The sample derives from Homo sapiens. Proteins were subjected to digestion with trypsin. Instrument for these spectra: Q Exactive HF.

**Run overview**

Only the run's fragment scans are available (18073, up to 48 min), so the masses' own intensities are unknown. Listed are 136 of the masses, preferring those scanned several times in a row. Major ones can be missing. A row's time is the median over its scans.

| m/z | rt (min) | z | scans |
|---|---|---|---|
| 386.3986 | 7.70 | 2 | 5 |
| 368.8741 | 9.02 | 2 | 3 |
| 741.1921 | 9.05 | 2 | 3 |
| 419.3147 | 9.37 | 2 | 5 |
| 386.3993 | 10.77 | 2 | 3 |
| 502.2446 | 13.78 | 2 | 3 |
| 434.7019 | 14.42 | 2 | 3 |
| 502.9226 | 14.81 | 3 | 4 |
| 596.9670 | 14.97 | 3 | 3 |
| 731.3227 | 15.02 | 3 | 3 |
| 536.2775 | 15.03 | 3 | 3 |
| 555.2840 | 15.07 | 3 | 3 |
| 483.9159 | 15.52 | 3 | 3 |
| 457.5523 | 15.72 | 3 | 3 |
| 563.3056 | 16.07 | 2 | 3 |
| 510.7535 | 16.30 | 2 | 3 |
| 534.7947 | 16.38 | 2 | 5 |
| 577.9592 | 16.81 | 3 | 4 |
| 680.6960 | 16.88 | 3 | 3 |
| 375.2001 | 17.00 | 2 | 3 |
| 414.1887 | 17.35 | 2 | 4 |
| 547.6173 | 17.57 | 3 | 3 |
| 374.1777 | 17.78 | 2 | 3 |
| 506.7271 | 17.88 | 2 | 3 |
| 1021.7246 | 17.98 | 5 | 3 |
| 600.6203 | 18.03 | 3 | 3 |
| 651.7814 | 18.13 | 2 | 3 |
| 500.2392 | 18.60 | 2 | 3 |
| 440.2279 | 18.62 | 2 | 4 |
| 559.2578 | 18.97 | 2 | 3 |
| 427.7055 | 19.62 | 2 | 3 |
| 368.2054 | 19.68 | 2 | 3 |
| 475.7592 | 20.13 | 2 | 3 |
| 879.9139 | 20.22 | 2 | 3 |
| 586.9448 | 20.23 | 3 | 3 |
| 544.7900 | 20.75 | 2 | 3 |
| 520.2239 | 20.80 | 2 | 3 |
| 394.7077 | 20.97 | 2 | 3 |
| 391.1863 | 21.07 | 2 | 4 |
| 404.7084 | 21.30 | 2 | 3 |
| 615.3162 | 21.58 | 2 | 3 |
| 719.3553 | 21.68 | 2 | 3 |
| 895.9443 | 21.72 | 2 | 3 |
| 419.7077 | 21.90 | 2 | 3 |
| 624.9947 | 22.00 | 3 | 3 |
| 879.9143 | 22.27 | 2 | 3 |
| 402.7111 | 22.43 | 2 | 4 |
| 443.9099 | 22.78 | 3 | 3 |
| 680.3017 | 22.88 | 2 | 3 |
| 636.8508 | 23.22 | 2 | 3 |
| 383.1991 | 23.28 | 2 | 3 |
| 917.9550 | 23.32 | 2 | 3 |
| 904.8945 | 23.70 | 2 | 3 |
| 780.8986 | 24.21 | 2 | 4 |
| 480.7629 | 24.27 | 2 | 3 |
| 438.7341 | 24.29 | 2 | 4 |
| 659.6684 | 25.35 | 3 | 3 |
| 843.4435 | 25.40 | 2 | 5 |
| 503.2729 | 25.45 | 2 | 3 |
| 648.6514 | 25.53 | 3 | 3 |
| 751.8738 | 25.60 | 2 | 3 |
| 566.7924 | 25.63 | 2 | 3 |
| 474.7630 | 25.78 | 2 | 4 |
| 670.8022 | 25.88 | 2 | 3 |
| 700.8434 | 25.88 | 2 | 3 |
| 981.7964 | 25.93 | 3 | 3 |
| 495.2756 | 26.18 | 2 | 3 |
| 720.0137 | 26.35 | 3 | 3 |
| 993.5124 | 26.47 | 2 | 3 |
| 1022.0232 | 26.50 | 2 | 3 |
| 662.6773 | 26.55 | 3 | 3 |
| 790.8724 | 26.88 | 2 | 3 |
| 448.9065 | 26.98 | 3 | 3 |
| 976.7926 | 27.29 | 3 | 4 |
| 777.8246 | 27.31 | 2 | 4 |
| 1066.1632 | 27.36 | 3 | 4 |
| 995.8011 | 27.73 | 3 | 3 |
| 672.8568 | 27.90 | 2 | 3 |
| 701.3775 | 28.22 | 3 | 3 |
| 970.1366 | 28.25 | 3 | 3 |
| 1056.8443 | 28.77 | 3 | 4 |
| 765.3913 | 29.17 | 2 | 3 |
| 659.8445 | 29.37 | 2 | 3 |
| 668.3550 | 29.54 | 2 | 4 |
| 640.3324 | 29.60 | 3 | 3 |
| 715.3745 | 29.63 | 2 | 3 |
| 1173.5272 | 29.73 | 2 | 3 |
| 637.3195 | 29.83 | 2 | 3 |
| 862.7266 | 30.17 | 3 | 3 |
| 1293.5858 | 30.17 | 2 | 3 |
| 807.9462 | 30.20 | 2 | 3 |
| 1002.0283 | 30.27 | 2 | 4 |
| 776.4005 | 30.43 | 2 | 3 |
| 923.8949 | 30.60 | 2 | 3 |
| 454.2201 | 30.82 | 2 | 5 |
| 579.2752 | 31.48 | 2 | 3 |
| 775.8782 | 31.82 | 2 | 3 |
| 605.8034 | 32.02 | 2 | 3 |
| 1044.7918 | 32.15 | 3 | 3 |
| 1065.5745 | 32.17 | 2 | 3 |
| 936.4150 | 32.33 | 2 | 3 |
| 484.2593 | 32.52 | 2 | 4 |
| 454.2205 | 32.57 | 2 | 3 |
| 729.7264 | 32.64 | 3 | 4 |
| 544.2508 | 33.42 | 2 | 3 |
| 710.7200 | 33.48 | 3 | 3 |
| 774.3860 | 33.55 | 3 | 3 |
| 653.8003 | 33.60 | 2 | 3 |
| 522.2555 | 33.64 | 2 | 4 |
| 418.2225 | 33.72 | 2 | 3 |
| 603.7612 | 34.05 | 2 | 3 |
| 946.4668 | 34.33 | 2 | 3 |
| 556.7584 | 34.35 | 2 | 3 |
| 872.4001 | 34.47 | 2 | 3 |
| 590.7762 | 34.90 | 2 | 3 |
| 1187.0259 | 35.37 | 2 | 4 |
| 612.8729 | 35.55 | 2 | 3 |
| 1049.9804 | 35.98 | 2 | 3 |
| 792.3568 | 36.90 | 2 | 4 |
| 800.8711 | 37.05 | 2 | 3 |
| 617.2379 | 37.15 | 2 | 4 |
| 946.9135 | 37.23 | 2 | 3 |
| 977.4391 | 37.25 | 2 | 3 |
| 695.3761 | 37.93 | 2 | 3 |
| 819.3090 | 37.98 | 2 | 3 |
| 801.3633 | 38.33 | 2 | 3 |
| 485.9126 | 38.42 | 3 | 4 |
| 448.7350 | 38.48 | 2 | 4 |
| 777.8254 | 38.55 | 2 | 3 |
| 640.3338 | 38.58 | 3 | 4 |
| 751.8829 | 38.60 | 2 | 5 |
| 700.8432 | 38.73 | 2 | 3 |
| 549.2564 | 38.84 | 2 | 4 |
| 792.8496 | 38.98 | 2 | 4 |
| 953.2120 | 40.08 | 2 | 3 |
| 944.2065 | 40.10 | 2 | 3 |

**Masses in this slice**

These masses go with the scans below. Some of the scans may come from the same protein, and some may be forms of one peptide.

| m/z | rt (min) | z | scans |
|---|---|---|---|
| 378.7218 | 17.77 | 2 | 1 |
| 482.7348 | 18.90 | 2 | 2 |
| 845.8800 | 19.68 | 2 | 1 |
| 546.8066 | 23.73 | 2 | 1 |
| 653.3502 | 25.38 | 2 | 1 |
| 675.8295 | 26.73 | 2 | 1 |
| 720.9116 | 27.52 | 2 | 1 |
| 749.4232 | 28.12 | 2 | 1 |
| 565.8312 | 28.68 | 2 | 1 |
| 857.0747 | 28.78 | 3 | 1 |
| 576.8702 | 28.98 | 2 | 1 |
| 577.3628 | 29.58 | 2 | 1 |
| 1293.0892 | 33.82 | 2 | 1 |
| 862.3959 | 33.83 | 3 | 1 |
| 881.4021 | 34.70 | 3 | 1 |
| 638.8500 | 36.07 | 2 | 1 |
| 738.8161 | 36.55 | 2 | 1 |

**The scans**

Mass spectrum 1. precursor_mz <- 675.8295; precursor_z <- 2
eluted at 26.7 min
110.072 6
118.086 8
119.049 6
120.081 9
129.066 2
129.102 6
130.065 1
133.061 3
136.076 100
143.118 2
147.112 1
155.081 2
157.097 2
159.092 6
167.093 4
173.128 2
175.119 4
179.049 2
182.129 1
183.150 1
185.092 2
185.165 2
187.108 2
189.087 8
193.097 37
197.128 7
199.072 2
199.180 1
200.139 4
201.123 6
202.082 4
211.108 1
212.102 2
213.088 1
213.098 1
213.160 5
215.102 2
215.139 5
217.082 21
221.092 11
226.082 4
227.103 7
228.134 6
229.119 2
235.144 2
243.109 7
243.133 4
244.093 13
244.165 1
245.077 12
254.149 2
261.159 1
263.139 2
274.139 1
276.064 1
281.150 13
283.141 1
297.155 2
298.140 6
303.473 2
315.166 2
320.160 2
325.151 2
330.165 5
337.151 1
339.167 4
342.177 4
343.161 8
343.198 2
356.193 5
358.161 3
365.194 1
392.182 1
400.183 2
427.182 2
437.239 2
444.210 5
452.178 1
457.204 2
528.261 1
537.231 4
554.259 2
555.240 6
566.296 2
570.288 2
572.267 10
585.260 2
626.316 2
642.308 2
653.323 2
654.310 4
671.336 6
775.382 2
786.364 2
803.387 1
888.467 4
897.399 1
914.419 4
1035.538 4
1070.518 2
Interpretation: SELNQVDQVGYV
Probability correct: 99%
Peaks accounted for:
y1	118.09
int(VG-CO)	129.10
imm. Y	136.08
int(VG)	157.10
int(VD-CO)	187.11
a2	189.09
int(GY-CO)	193.10
b2-H2O	199.07
int(LN-CO)	200.14
int(VD)	215.10
int(EL-CO)	215.14
b2	217.08
int(GY)	221.09
int(LN)	228.13
int(NQ)	243.11
int(EL)	243.13
int(DQ)	244.09
y2-H2O	263.14
y2	281.15
y3-H2O	320.16
b3	330.17
int(NQV)	342.18
int(QVD)	343.16
int(LNQ)	356.19
int(DQVG)	400.18
b4-NH3	427.18
y4	437.24
b4	444.21
int(NQVD)	457.20
b5-H2O	554.26
b5-NH3	555.24
b5	572.27
b6-H2O	653.32
b6-NH3	654.31
b6	671.34
b7	786.36
b8-NH3	897.40
b8	914.42
b10	1070.52

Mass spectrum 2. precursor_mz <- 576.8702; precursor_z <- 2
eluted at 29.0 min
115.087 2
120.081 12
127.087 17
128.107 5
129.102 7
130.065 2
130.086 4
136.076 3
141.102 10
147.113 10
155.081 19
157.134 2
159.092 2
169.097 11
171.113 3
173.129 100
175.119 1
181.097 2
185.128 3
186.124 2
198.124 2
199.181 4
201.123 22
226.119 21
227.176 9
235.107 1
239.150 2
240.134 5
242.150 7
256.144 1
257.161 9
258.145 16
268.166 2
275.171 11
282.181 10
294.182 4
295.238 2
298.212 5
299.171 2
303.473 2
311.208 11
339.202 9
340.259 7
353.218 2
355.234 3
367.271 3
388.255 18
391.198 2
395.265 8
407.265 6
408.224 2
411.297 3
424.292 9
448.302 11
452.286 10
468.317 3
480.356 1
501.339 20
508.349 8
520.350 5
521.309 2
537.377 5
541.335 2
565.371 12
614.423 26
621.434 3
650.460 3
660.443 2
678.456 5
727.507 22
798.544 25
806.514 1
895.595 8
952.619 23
Interpretation: SLGPALLLLQK
Probability correct: 99%
Peaks accounted for:
int(GP-CO)	127.09
y1-H2O	129.10
y1-NH3	130.09
int(PA-CO)	141.10
y1	147.11
int(GP)	155.08
int(AL-CO)	157.13
int(PA)	169.10
int(LG)	171.11
a2	173.13
int(AL)	185.13
int(LL-CO)	199.18
b2	201.12
int(GPA)	226.12
int(LL)	227.18
b3-H2O	240.13
int(LQ)	242.15
y2-H2O	257.16
b3	258.15
int(LGP)	268.17
y2	275.17
int(PAL)	282.18
int(ALL)	298.21
int(LGPA)	339.20
int(LLL)	340.26
int(LLQ)	355.23
y3	388.26
int(PALL)	395.27
b5-H2O	408.22
int(ALLL)	411.30
y8²⁺	448.30
int(LLLQ)	468.32
y4	501.34
int(PALLL)	508.35
b6-H2O	521.31
y5	614.42
int(PALLLL)	621.43
y6	727.51
y7	798.54
y8	895.60
y9	952.62

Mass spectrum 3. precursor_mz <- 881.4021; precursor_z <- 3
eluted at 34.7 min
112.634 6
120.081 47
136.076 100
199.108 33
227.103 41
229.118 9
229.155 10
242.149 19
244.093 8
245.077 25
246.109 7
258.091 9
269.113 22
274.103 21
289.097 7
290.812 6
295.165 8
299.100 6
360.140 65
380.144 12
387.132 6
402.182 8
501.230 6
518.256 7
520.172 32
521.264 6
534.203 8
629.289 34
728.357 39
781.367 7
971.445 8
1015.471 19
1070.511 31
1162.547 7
Interpretation: (cam)-SELNQVDQVGYVTYDILQC(cam)PED
Probability correct: 35%
Competing matches: none of these [65%]
Peaks accounted for:
imm. Y	136.08
int(PE-CO)	199.11
int(PE)	227.10
int(DI)	229.12
int(LQ)	242.15
int(DQ)	244.09
y2-H2O	245.08
a2	246.11
int(C(cam)P)	258.09
b2	274.10
int(QC(cam))	289.10
y3	360.14
int(TYD)	380.14
int(C(cam)PE)	387.13
int(LQC(cam))	402.18
b4	501.23
y4	520.17
b5	629.29
b6	728.36
b8	971.45
b9	1070.51

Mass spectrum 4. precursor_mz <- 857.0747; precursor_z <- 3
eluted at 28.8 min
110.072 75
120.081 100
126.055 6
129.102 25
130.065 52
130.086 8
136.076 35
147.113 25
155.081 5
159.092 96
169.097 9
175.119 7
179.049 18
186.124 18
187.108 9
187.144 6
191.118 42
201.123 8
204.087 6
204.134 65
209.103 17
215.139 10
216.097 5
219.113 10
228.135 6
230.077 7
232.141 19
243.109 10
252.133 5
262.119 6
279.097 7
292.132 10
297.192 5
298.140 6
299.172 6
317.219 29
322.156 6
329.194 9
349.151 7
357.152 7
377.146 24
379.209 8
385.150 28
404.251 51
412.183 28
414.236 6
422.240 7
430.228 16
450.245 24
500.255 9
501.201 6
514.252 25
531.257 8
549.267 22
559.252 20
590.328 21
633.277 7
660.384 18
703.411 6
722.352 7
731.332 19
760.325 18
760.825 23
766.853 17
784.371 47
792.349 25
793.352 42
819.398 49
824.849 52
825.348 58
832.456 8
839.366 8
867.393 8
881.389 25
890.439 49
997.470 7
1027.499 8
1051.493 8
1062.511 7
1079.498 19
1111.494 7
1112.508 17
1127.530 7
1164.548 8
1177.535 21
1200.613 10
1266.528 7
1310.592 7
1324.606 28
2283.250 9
Interpretation: AFPPGPGIQGDAHFDDDELWSLGK
Probability correct: 99%
Peaks accounted for:
imm. H	110.07
imm. F	120.08
y1-H2O	129.10
y1-NH3	130.09
y1	147.11
imm. W	159.09
y2-H2O	186.12
y2-NH3	187.11
a2	191.12
y2	204.13
b2	219.11
int(PPG)	252.13
int(GIQ)	299.17
y3	317.22
y4	404.25
int(PGPGI)	422.24
y5	590.33
y6	703.41
y12²⁺	731.33
y13²⁺	766.85
y22³⁺	784.37
y7	832.46
y9	1062.51
y21²⁺	1127.53
y10	1177.54
y11	1324.61

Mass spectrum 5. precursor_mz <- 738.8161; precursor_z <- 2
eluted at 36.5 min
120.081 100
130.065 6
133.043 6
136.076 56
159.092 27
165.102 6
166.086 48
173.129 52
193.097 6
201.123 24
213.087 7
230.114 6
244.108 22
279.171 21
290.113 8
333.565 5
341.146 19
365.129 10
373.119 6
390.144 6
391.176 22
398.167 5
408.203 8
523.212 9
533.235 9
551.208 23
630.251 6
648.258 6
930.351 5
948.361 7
Interpretation: WGFC(cam)PDQGYSLF
Probability correct: 99%
Peaks accounted for:
imm. F	120.08
imm. C(cam)	133.04
imm. Y	136.08
imm. W	159.09
y1	166.09
int(SL-CO)	173.13
int(SL)	201.12
int(PD)	213.09
b2	244.11
y2	279.17
int(PDQ)	341.15
int(GFC(cam))	365.13
int(C(cam)PD)	373.12
b3	391.18
int(PDQG)	398.17
a4	523.21
b4	551.21
b5-H2O	630.25
b5	648.26
b8-H2O	930.35
b8	948.36

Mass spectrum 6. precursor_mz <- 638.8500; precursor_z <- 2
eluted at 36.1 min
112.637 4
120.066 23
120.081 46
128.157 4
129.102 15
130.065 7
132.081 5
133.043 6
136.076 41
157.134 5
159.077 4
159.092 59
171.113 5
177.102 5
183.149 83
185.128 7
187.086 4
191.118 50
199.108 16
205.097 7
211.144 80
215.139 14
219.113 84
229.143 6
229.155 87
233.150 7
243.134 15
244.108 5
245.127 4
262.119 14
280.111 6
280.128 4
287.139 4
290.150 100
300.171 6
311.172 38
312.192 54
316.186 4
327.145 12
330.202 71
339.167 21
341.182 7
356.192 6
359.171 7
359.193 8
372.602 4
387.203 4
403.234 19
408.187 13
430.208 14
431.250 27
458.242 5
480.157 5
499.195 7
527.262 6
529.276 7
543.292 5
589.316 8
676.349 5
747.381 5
Interpretation: AFALWSAVTPLT
Probability correct: 99%
Peaks accounted for:
y1	120.07
imm. F	120.08
int(AL-CO)	157.13
int(SA)	159.08
imm. W	159.09
int(AV)	171.11
int(PL-CO)	183.15
int(AL)	185.13
a2	191.12
int(TP)	199.11
int(PL)	211.14
y2-H2O	215.14
b2	219.11
y2	233.15
b3	290.15
int(LW)	300.17
y3-H2O	312.19
y3	330.20
int(SAVT)	359.19
int(LWS)	387.20
b4	403.23
y4	431.25
int(ALWS)	458.24
b5	589.32
b6	676.35
b7	747.38

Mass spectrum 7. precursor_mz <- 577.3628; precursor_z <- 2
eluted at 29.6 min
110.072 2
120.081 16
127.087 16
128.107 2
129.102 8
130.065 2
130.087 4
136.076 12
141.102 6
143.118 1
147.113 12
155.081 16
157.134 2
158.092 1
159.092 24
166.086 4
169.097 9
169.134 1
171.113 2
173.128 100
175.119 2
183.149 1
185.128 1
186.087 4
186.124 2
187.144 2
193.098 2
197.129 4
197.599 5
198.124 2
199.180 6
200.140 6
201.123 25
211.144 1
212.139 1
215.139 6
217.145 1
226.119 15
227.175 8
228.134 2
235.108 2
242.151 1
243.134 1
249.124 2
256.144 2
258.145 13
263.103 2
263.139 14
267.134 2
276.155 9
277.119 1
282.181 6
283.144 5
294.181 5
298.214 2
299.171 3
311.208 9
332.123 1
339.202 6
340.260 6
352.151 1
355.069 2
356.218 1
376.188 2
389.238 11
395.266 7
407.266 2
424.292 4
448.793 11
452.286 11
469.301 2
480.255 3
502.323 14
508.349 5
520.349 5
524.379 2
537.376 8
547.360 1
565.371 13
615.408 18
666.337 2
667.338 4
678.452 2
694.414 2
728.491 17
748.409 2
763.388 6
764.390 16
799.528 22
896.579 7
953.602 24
Relative to scan 2, the neutral mass is about 0.99 Da heavier. Recurring here: that scan's b2, b3 and y1. Moved by the same mass: that scan's y2 to 276.16, y3 to 389.24, y4 to 502.32, y5 to 615.41, y6 to 728.49.
Interpretation: SLGPALLLLQ(deam)K
Probability correct: 99%
Peaks accounted for:
int(GP-CO)	127.09
y1-H2O	129.10
y1-NH3	130.09
int(PA-CO)	141.10
int(LG-CO)	143.12
y1	147.11
int(GP)	155.08
int(AL-CO)	157.13
int(PA)	169.10
int(LG)	171.11
a2	173.13
int(AL)	185.13
int(LL-CO)	199.18
b2	201.12
int(LQ(deam)-CO)	215.14
int(GPA)	226.12
int(LL)	227.18
int(LQ(deam))	243.13
b3	258.15
y2	276.16
int(PAL)	282.18
int(ALL)	298.21
int(LGPA)	339.20
int(LLL)	340.26
int(LLQ(deam))	356.22
y3	389.24
int(PALL)	395.27
y8²⁺	448.79
int(LLLQ(deam))	469.30
y4	502.32
int(PALLL)	508.35
y5	615.41
y6	728.49
y7	799.53
y8	896.58
y9	953.60

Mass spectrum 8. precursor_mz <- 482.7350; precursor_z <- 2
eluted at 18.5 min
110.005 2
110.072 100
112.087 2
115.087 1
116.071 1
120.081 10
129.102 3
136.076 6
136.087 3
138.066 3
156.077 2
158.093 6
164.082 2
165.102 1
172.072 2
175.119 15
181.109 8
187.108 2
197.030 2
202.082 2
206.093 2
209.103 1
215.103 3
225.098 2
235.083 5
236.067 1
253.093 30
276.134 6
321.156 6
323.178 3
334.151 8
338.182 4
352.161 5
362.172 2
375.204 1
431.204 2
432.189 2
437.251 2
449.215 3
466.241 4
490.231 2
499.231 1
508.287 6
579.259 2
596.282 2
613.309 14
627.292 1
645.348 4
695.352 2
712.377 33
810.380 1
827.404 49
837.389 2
Interpretation: HDVFQYR
Probability correct: 99%
Peaks accounted for:
imm. H	110.07
imm. R-NH3	112.09
imm. F	120.08
imm. Y	136.08
y1-NH3	158.09
y1	175.12
int(DV-CO)	187.11
int(DV)	215.10
a2	225.10
b2-H2O	235.08
b2	253.09
int(FQ)	276.13
y2-NH3	321.16
b3-H2O	334.15
y2	338.18
b3	352.16
int(DVF)	362.17
int(VFQ)	375.20
y3-NH3	449.22
y3	466.24
int(DVFQ)	490.23
b4	499.23
y4-NH3	596.28
y4	613.31
b5	627.29
y5-NH3	695.35
y5	712.38
y6-NH3	810.38
y6	827.40

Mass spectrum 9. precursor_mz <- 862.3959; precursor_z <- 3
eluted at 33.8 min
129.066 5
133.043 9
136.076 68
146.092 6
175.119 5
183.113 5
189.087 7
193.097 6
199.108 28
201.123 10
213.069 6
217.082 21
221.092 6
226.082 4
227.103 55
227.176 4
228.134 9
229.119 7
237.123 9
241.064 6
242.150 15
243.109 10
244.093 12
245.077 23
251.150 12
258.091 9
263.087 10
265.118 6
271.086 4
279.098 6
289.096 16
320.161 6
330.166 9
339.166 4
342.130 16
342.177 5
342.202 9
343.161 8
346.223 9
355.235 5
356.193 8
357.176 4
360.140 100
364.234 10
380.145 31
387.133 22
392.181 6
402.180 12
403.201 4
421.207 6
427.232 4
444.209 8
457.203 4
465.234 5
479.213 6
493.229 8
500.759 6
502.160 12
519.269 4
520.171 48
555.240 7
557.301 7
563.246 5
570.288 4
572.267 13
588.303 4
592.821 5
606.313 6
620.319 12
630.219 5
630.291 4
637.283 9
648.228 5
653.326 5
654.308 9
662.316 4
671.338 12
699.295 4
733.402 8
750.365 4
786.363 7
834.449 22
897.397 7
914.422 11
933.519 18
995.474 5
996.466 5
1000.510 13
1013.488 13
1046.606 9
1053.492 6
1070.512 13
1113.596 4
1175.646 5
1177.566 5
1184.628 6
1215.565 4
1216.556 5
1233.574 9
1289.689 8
Compared with scan 1, this peptide measures about 1234.52 Da heavier. The peaks in common include that scan's b2, b3, b4, b5, b6, b7, b8 and b10.
Interpretation: SELNQVDQVGYVTYDILQC(cam)PED
Probability correct: 99%
Peaks accounted for:
imm. C(cam)	133.04
imm. Y	136.08
int(VT-H2O)	183.11
a2	189.09
int(GY-CO)	193.10
int(PE-CO)	199.11
int(VT)	201.12
b2	217.08
int(GY)	221.09
int(PE)	227.10
int(IL)	227.18
int(LN)	228.13
int(DI)	229.12
int(TY-CO)	237.12
int(LQ)	242.15
int(NQ)	243.11
int(DQ)	244.09
y2-H2O	245.08
int(C(cam)P)	258.09
y2	263.09
int(TY)	265.12
int(YD)	279.10
int(QC(cam))	289.10
int(VGY)	320.16
b3	330.17
int(ELN-H2O)	339.17
y3-H2O	342.13
int(NQV)	342.18
int(DIL)	342.20
int(QVD)	343.16
int(ILQ)	355.24
int(LNQ)	356.19
int(ELN)	357.18
y3	360.14
int(TYD)	380.15
int(C(cam)PE)	387.13
int(YDI)	392.18
int(LQC(cam))	402.18
int(GYVT)	421.21
b4	444.21
int(NQVD)	457.20
int(VTYD)	479.21
int(TYDI)	493.23
y4-H2O	502.16
y4	520.17
b5-NH3	555.24
b5	572.27
y5-H2O	630.22
y5	648.23
b6-H2O	653.33
b6-NH3	654.31
b6	671.34
b7	786.36
b8-NH3	897.40
b8	914.42
b9-H2O	995.47
b9-NH3	996.47
b9	1013.49
b10-NH3	1053.49
b10	1070.51
b11-H2O	1215.57
b11-NH3	1216.56
b11	1233.57

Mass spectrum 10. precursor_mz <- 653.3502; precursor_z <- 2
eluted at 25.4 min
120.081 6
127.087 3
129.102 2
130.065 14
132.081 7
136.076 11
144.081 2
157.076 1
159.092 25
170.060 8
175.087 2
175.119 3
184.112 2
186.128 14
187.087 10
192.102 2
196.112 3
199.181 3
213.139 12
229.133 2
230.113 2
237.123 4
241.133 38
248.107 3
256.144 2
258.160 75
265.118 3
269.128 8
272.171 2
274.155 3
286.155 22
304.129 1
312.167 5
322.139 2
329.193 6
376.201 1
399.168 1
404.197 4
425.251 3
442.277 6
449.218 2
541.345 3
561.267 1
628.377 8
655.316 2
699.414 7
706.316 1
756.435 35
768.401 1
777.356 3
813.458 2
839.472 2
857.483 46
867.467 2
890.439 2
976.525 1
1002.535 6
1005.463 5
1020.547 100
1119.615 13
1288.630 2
Interpretation: WVYTGASVLGPR
Probability correct: 99%
Peaks accounted for:
imm. Y	136.08
imm. W	159.09
y1	175.12
int(TGA)	230.11
int(YT-CO)	237.12
a2	258.16
int(YT)	265.12
y2	272.17
b2	286.16
int(YTG-H2O)	304.13
y3-NH3	312.17
int(YTG)	322.14
y3	329.19
y4-NH3	425.25
y4	442.28
b3	449.22
y5	541.35
y6	628.38
y7	699.41
y8	756.44
y9-H2O	839.47
y9	857.48
y10-H2O	1002.54
y10	1020.55
y11	1119.62

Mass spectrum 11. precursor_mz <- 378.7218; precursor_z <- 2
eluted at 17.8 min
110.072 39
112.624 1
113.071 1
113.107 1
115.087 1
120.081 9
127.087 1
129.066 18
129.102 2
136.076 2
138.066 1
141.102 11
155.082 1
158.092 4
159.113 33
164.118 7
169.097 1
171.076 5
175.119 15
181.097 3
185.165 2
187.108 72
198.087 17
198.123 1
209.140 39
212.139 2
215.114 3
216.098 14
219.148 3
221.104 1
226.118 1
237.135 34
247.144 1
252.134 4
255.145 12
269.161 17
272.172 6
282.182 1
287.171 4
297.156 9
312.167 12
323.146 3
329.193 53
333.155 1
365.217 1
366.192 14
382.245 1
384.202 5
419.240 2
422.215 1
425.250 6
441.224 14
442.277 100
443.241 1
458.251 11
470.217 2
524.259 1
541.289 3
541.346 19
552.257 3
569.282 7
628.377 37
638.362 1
Relative to scan 10, the neutral mass is about 549.26 Da lighter. Recurring here: that scan's y1, y2, y3, y4, y5 and y6.
Interpretation: GASVLGPR
Probability correct: 99%
Peaks accounted for:
int(GP-CO)	127.09
b2	129.07
int(GP)	155.08
y1-NH3	158.09
int(SV-CO)	159.11
int(SV-H2O)	169.10
y1	175.12
int(SV)	187.11
b3-H2O	198.09
b3	216.10
y2-NH3	255.15
y2	272.17
b4-H2O	297.16
y3-NH3	312.17
y3	329.19
y4-NH3	425.25
y4	442.28
y5	541.35
y6	628.38

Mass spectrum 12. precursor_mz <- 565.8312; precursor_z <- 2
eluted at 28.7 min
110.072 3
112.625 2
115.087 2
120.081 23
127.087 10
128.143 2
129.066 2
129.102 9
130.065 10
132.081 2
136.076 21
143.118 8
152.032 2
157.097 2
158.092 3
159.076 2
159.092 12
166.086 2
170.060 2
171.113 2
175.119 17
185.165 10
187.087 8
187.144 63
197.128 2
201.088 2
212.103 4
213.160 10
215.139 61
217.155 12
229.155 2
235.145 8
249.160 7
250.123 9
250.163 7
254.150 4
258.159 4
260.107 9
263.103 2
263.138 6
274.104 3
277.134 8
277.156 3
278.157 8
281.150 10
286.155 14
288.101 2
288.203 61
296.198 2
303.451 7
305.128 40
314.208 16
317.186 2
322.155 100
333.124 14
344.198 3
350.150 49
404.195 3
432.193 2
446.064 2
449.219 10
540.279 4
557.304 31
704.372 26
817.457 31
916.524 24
Interpretation: TLVLFPGDLR
Probability correct: 99%
Peaks accounted for:
imm. F	120.08
y1-NH3	158.09
y1	175.12
int(LV-CO)	185.17
a2	187.14
b2-H2O	197.13
int(LV)	213.16
b2	215.14
y2	288.20
b3-H2O	296.20
b3	314.21
y5-NH3	540.28
y5	557.30
y6	704.37
y7	817.46
y8	916.52

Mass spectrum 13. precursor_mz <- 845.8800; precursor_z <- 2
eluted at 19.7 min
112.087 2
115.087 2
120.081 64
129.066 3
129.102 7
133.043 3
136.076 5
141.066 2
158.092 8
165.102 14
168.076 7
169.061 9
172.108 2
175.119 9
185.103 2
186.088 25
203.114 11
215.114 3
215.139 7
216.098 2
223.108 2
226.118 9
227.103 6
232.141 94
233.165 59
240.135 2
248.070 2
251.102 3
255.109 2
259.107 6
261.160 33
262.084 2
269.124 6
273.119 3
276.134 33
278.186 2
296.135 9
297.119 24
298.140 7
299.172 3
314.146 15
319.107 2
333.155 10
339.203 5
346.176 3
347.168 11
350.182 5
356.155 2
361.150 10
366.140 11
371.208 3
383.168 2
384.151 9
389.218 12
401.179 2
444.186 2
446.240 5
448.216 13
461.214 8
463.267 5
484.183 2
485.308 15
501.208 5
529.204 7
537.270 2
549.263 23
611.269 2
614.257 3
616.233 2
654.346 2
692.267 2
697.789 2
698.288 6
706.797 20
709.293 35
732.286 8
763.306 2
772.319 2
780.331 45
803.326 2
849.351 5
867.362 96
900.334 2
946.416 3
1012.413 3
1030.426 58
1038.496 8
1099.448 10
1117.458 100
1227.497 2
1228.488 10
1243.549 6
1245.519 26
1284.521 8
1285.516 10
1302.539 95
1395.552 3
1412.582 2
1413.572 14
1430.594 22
Interpretation: IFQGQSYSAC(cam)TTDGR
Probability correct: 99%
Peaks accounted for:
imm. R-NH3	112.09
imm. F	120.08
imm. C(cam)	133.04
imm. Y	136.08
y1-NH3	158.09
y1	175.12
int(QG)	186.09
y2-NH3	215.11
int(QS)	216.10
int(SY-CO)	223.11
y2	232.14
a2	233.17
int(SY)	251.10
int(GQS-H2O)	255.11
b2	261.16
int(C(cam)T)	262.08
int(GQS)	273.12
int(FQ)	276.13
int(QGQ)	314.15
int(SAC(cam))	319.11
int(FQG)	333.16
y3	347.17
b3-H2O	371.21
b3	389.22
int(QGQS)	401.18
b4	446.24
y4	448.22
int(FQGQ)	461.21
y5	549.26
y11-H2O²⁺	614.26
y6-NH3	692.27
y13-H2O²⁺	706.80
y6	709.29
y7-NH3	763.31
y7	780.33
y8-H2O	849.35
y8	867.36
y9-H2O	1012.41
y9	1030.43
y10-H2O	1099.45
y10	1117.46
y11-H2O	1227.50
y11-NH3	1228.49
b11	1243.55
y11	1245.52
y12-H2O	1284.52
y12-NH3	1285.52
y12	1302.54
y13-H2O	1412.58
y13-NH3	1413.57
y13	1430.59

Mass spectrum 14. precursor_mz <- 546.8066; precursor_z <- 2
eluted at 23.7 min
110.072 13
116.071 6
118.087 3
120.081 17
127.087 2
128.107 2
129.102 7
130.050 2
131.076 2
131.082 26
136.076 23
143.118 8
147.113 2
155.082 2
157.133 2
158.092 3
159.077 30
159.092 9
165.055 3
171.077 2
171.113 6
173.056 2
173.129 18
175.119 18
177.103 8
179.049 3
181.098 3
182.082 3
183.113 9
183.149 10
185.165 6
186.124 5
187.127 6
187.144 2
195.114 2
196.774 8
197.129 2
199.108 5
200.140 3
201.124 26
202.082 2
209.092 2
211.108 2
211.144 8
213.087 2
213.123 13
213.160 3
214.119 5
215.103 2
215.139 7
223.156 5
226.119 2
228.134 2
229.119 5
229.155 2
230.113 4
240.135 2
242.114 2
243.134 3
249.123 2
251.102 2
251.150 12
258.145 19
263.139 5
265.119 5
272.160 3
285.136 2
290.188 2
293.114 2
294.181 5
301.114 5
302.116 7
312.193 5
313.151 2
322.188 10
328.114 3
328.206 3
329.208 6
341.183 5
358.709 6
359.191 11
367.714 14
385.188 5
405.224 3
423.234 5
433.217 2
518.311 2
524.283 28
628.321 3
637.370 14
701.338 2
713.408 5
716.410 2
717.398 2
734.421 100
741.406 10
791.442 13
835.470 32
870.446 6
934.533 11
Interpretation: SAVTPLTFTR
Probability correct: 99%
Peaks accounted for:
imm. F	120.08
a2	131.08
int(AV-CO)	143.12
y1-NH3	158.09
b2	159.08
int(AV)	171.11
int(VT-CO)	173.13
y1	175.12
int(TP-H2O)	181.10
int(VT-H2O)	183.11
int(PL-CO)	183.15
int(LT-CO)	187.14
int(LT-H2O)	197.13
int(TP)	199.11
int(VT)	201.12
int(PL)	211.14
int(LT)	215.14
b3-H2O	240.14
int(TF)	249.12
b3	258.15
int(AVT)	272.16
int(TPL-H2O)	294.18
int(TPL)	312.19
b4-H2O	341.18
y6-H2O²⁺	358.71
b4	359.19
y6²⁺	367.71
y3-H2O	405.22
y3	423.23
y4	524.28
y5	637.37
y6-H2O	716.41
y6-NH3	717.40
y6	734.42
y7	835.47
y8	934.53

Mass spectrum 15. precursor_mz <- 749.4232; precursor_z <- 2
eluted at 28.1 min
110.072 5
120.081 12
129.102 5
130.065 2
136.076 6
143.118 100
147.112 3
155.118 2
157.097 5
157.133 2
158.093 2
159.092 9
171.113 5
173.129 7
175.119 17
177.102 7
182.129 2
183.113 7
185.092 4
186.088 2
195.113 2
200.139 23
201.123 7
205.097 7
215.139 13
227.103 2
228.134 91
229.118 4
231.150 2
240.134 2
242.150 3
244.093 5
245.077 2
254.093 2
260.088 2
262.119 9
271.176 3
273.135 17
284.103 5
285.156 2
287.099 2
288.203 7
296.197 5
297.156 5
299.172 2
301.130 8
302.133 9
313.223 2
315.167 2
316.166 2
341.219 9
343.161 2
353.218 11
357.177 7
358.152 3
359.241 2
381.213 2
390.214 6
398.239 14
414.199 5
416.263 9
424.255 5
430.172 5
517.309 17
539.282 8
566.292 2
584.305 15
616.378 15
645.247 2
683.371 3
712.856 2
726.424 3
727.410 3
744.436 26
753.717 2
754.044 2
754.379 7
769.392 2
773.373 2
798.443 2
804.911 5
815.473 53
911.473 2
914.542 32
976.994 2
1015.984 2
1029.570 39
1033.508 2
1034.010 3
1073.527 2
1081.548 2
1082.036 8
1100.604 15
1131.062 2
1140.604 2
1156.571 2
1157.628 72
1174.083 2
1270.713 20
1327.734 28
Interpretation: (cam)-LGLGADVAQVTGALR
Probability correct: 85%
Competing matches: none of these [15%]
Peaks accounted for:
a1	143.12
y1-NH3	158.09
b1	171.11
int(VT-CO)	173.13
y1	175.12
int(VT-H2O)	183.11
a2	200.14
int(VT)	201.12
b2	228.13
int(LGA)	242.15
int(GAD)	244.09
y2-NH3	271.18
y2	288.20
int(VAQ)	299.17
a3	313.22
b3	341.22
int(GADV)	343.16
int(LGAD)	357.18
y3	359.24
b4	398.24
int(DVAQ)	414.20
y4	416.26
y5	517.31
b6-H2O	566.29
b6	584.31
y6	616.38
b7	683.37
y7-H2O	726.42
y7-NH3	727.41
y7	744.44
y8-NH3	798.44
y8	815.47
y9	914.54
y10	1029.57
y11	1100.60
y12-NH3	1140.60
y12	1157.63
y13	1270.71
y14	1327.73

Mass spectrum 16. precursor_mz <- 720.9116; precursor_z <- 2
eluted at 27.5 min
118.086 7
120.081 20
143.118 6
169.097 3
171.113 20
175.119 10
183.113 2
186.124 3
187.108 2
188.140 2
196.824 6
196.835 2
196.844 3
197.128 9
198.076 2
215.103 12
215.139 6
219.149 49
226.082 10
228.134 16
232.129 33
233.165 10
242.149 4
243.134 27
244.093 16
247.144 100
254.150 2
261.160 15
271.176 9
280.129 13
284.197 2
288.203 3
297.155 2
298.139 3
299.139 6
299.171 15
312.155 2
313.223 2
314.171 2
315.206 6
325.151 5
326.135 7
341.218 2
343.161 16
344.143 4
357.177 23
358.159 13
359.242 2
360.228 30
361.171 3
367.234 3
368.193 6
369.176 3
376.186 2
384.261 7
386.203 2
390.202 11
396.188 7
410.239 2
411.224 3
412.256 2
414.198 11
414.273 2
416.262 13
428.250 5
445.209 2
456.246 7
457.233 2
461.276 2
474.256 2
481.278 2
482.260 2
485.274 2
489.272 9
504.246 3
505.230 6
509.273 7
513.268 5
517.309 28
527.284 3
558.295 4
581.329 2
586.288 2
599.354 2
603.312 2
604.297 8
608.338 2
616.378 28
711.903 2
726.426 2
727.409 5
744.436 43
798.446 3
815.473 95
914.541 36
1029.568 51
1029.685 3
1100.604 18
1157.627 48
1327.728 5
Relative to scan 15, this peptide measures about 57.02 Da lighter. Recurring here: scan 15's y6, y7, y8, y9, y10, y11, y12 and y14. Moved by the same mass: that scan's b2 to 171.11, b3 to 284.20, b4 to 341.22, b6 to 527.28.
Interpretation: LGLGADVAQVTGALR
Probability correct: 99%
Peaks accounted for:
a2	143.12
b2	171.11
y1	175.12
int(DV-CO)	187.11
int(DV)	215.10
int(QV)	228.13
int(LGA)	242.15
int(GAD)	244.09
y2-NH3	271.18
b3	284.20
y2	288.20
int(VAQ)	299.17
a4	313.22
b4	341.22
int(GADV)	343.16
int(LGAD)	357.18
y3	359.24
a5	384.26
int(QVTG)	386.20
b5	412.26
int(DVAQ)	414.20
y4	416.26
b6-H2O	509.27
y5	517.31
b6	527.28
y6-NH3	599.35
b7-H2O	608.34
y6	616.38
parent-H2O²⁺	711.90
y7-H2O	726.43
y7-NH3	727.41
y7	744.44
y8-NH3	798.45
y8	815.47
y9	914.54
y10	1029.57
y11	1100.60
y12	1157.63
y14	1327.73

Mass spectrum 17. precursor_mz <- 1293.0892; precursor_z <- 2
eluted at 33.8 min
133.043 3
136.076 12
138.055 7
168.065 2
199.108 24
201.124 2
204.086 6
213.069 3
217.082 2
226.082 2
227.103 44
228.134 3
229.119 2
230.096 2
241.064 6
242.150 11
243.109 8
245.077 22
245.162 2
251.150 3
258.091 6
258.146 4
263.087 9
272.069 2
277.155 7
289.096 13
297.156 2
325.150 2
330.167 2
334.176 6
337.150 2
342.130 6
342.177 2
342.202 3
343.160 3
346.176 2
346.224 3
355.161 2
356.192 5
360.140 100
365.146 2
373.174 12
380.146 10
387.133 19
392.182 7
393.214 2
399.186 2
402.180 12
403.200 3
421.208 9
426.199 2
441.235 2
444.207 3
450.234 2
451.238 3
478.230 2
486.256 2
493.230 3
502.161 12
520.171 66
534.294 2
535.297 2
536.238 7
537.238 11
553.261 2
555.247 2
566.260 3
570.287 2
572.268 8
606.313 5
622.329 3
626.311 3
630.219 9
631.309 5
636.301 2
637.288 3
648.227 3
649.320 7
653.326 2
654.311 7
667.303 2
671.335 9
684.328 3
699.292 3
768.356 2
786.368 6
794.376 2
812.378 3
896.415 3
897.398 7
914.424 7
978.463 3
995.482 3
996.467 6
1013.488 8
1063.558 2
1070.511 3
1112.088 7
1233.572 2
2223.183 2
Same neutral mass as scan 9, at another charge and at about the same time. Shared peaks include that scan's b8, b9, b10, b11, y2, y3, y4 and y5.
Interpretation: SELNQVDQVGYVTYDILQC(cam)PED
Probability correct: 99%
Peaks accounted for:
imm. C(cam)	133.04
imm. Y	136.08
int(PE-CO)	199.11
int(VT)	201.12
b2	217.08
int(PE)	227.10
int(LN)	228.13
int(DI)	229.12
int(C(cam)P-CO)	230.10
int(LQ)	242.15
int(NQ)	243.11
y2-H2O	245.08
int(C(cam)P)	258.09
y2	263.09
int(QC(cam))	289.10
b3	330.17
y3-H2O	342.13
int(NQV)	342.18
int(DIL)	342.20
int(QVD)	343.16
int(LNQ)	356.19
y3	360.14
int(TYD)	380.15
int(C(cam)PE)	387.13
int(YDI)	392.18
int(LQC(cam))	402.18
int(GYVT)	421.21
b4-H2O	426.20
b4	444.21
int(TYDI)	493.23
y4-H2O	502.16
y4	520.17
b5-NH3	555.25
b5	572.27
y5-H2O	630.22
y5	648.23
b6-H2O	653.33
b6-NH3	654.31
b6	671.34
b7-H2O	768.36
b7	786.37
b8-H2O	896.42
b8-NH3	897.40
b8	914.42
b9-H2O	995.48
b9-NH3	996.47
b9	1013.49
b10	1070.51
b11	1233.57

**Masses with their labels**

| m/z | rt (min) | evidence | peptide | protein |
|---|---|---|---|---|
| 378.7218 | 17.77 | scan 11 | GASVLGPR | MMP9 |
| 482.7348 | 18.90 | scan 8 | HDVFQYR | MMP9 |
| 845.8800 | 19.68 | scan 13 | IFQGQSYSAC(cam)TTDGR | MMP9 |
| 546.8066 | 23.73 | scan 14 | SAVTPLTFTR | MMP9 |
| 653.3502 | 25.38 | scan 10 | WVYTGASVLGPR | MMP9 |
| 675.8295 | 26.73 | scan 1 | SELNQVDQVGYV | MMP9 |
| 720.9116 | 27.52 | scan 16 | LGLGADVAQVTGALR | MMP9 |
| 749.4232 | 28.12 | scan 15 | (cam)-LGLGADVAQVTGALR | MMP9 |
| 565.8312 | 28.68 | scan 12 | TLVLFPGDLR | MMP9 |
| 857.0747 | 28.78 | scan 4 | AFPPGPGIQGDAHFDDDELWSLGK | MMP9 |
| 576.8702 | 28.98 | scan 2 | SLGPALLLLQK | MMP9 |
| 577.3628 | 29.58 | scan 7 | SLGPALLLLQ(deam)K | MMP9 |
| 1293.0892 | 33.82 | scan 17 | SELNQVDQVGYVTYDILQC(cam)PED | MMP9 |
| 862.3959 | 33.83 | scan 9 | SELNQVDQVGYVTYDILQC(cam)PED | MMP9 |
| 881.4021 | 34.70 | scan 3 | (cam)-SELNQVDQVGYVTYDILQC(cam)PED (only a guess) | MMP9, if the peptide is right |
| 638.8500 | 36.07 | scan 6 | AFALWSAVTPLT | MMP9 |
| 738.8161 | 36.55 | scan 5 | WGFC(cam)PDQGYSLF | MMP9 (or a close relative) |

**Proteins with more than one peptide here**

- Scans 1, 2, 4, 5, 6, 7, 8, 9, 10, 11, 12, 13, 14, 15, 16 and 17: 13 peptides of Matrix metalloproteinase-9 (MMP9, P14780). These scans cover residues 27-36, 66-76, 144-158, 191-214, 293-307, 385-396, 588-599, 604-618, 662-668 and 686-707 of its 707 residues. 1 of the peptides could also come from a close relative. Scan 3 may belong here too.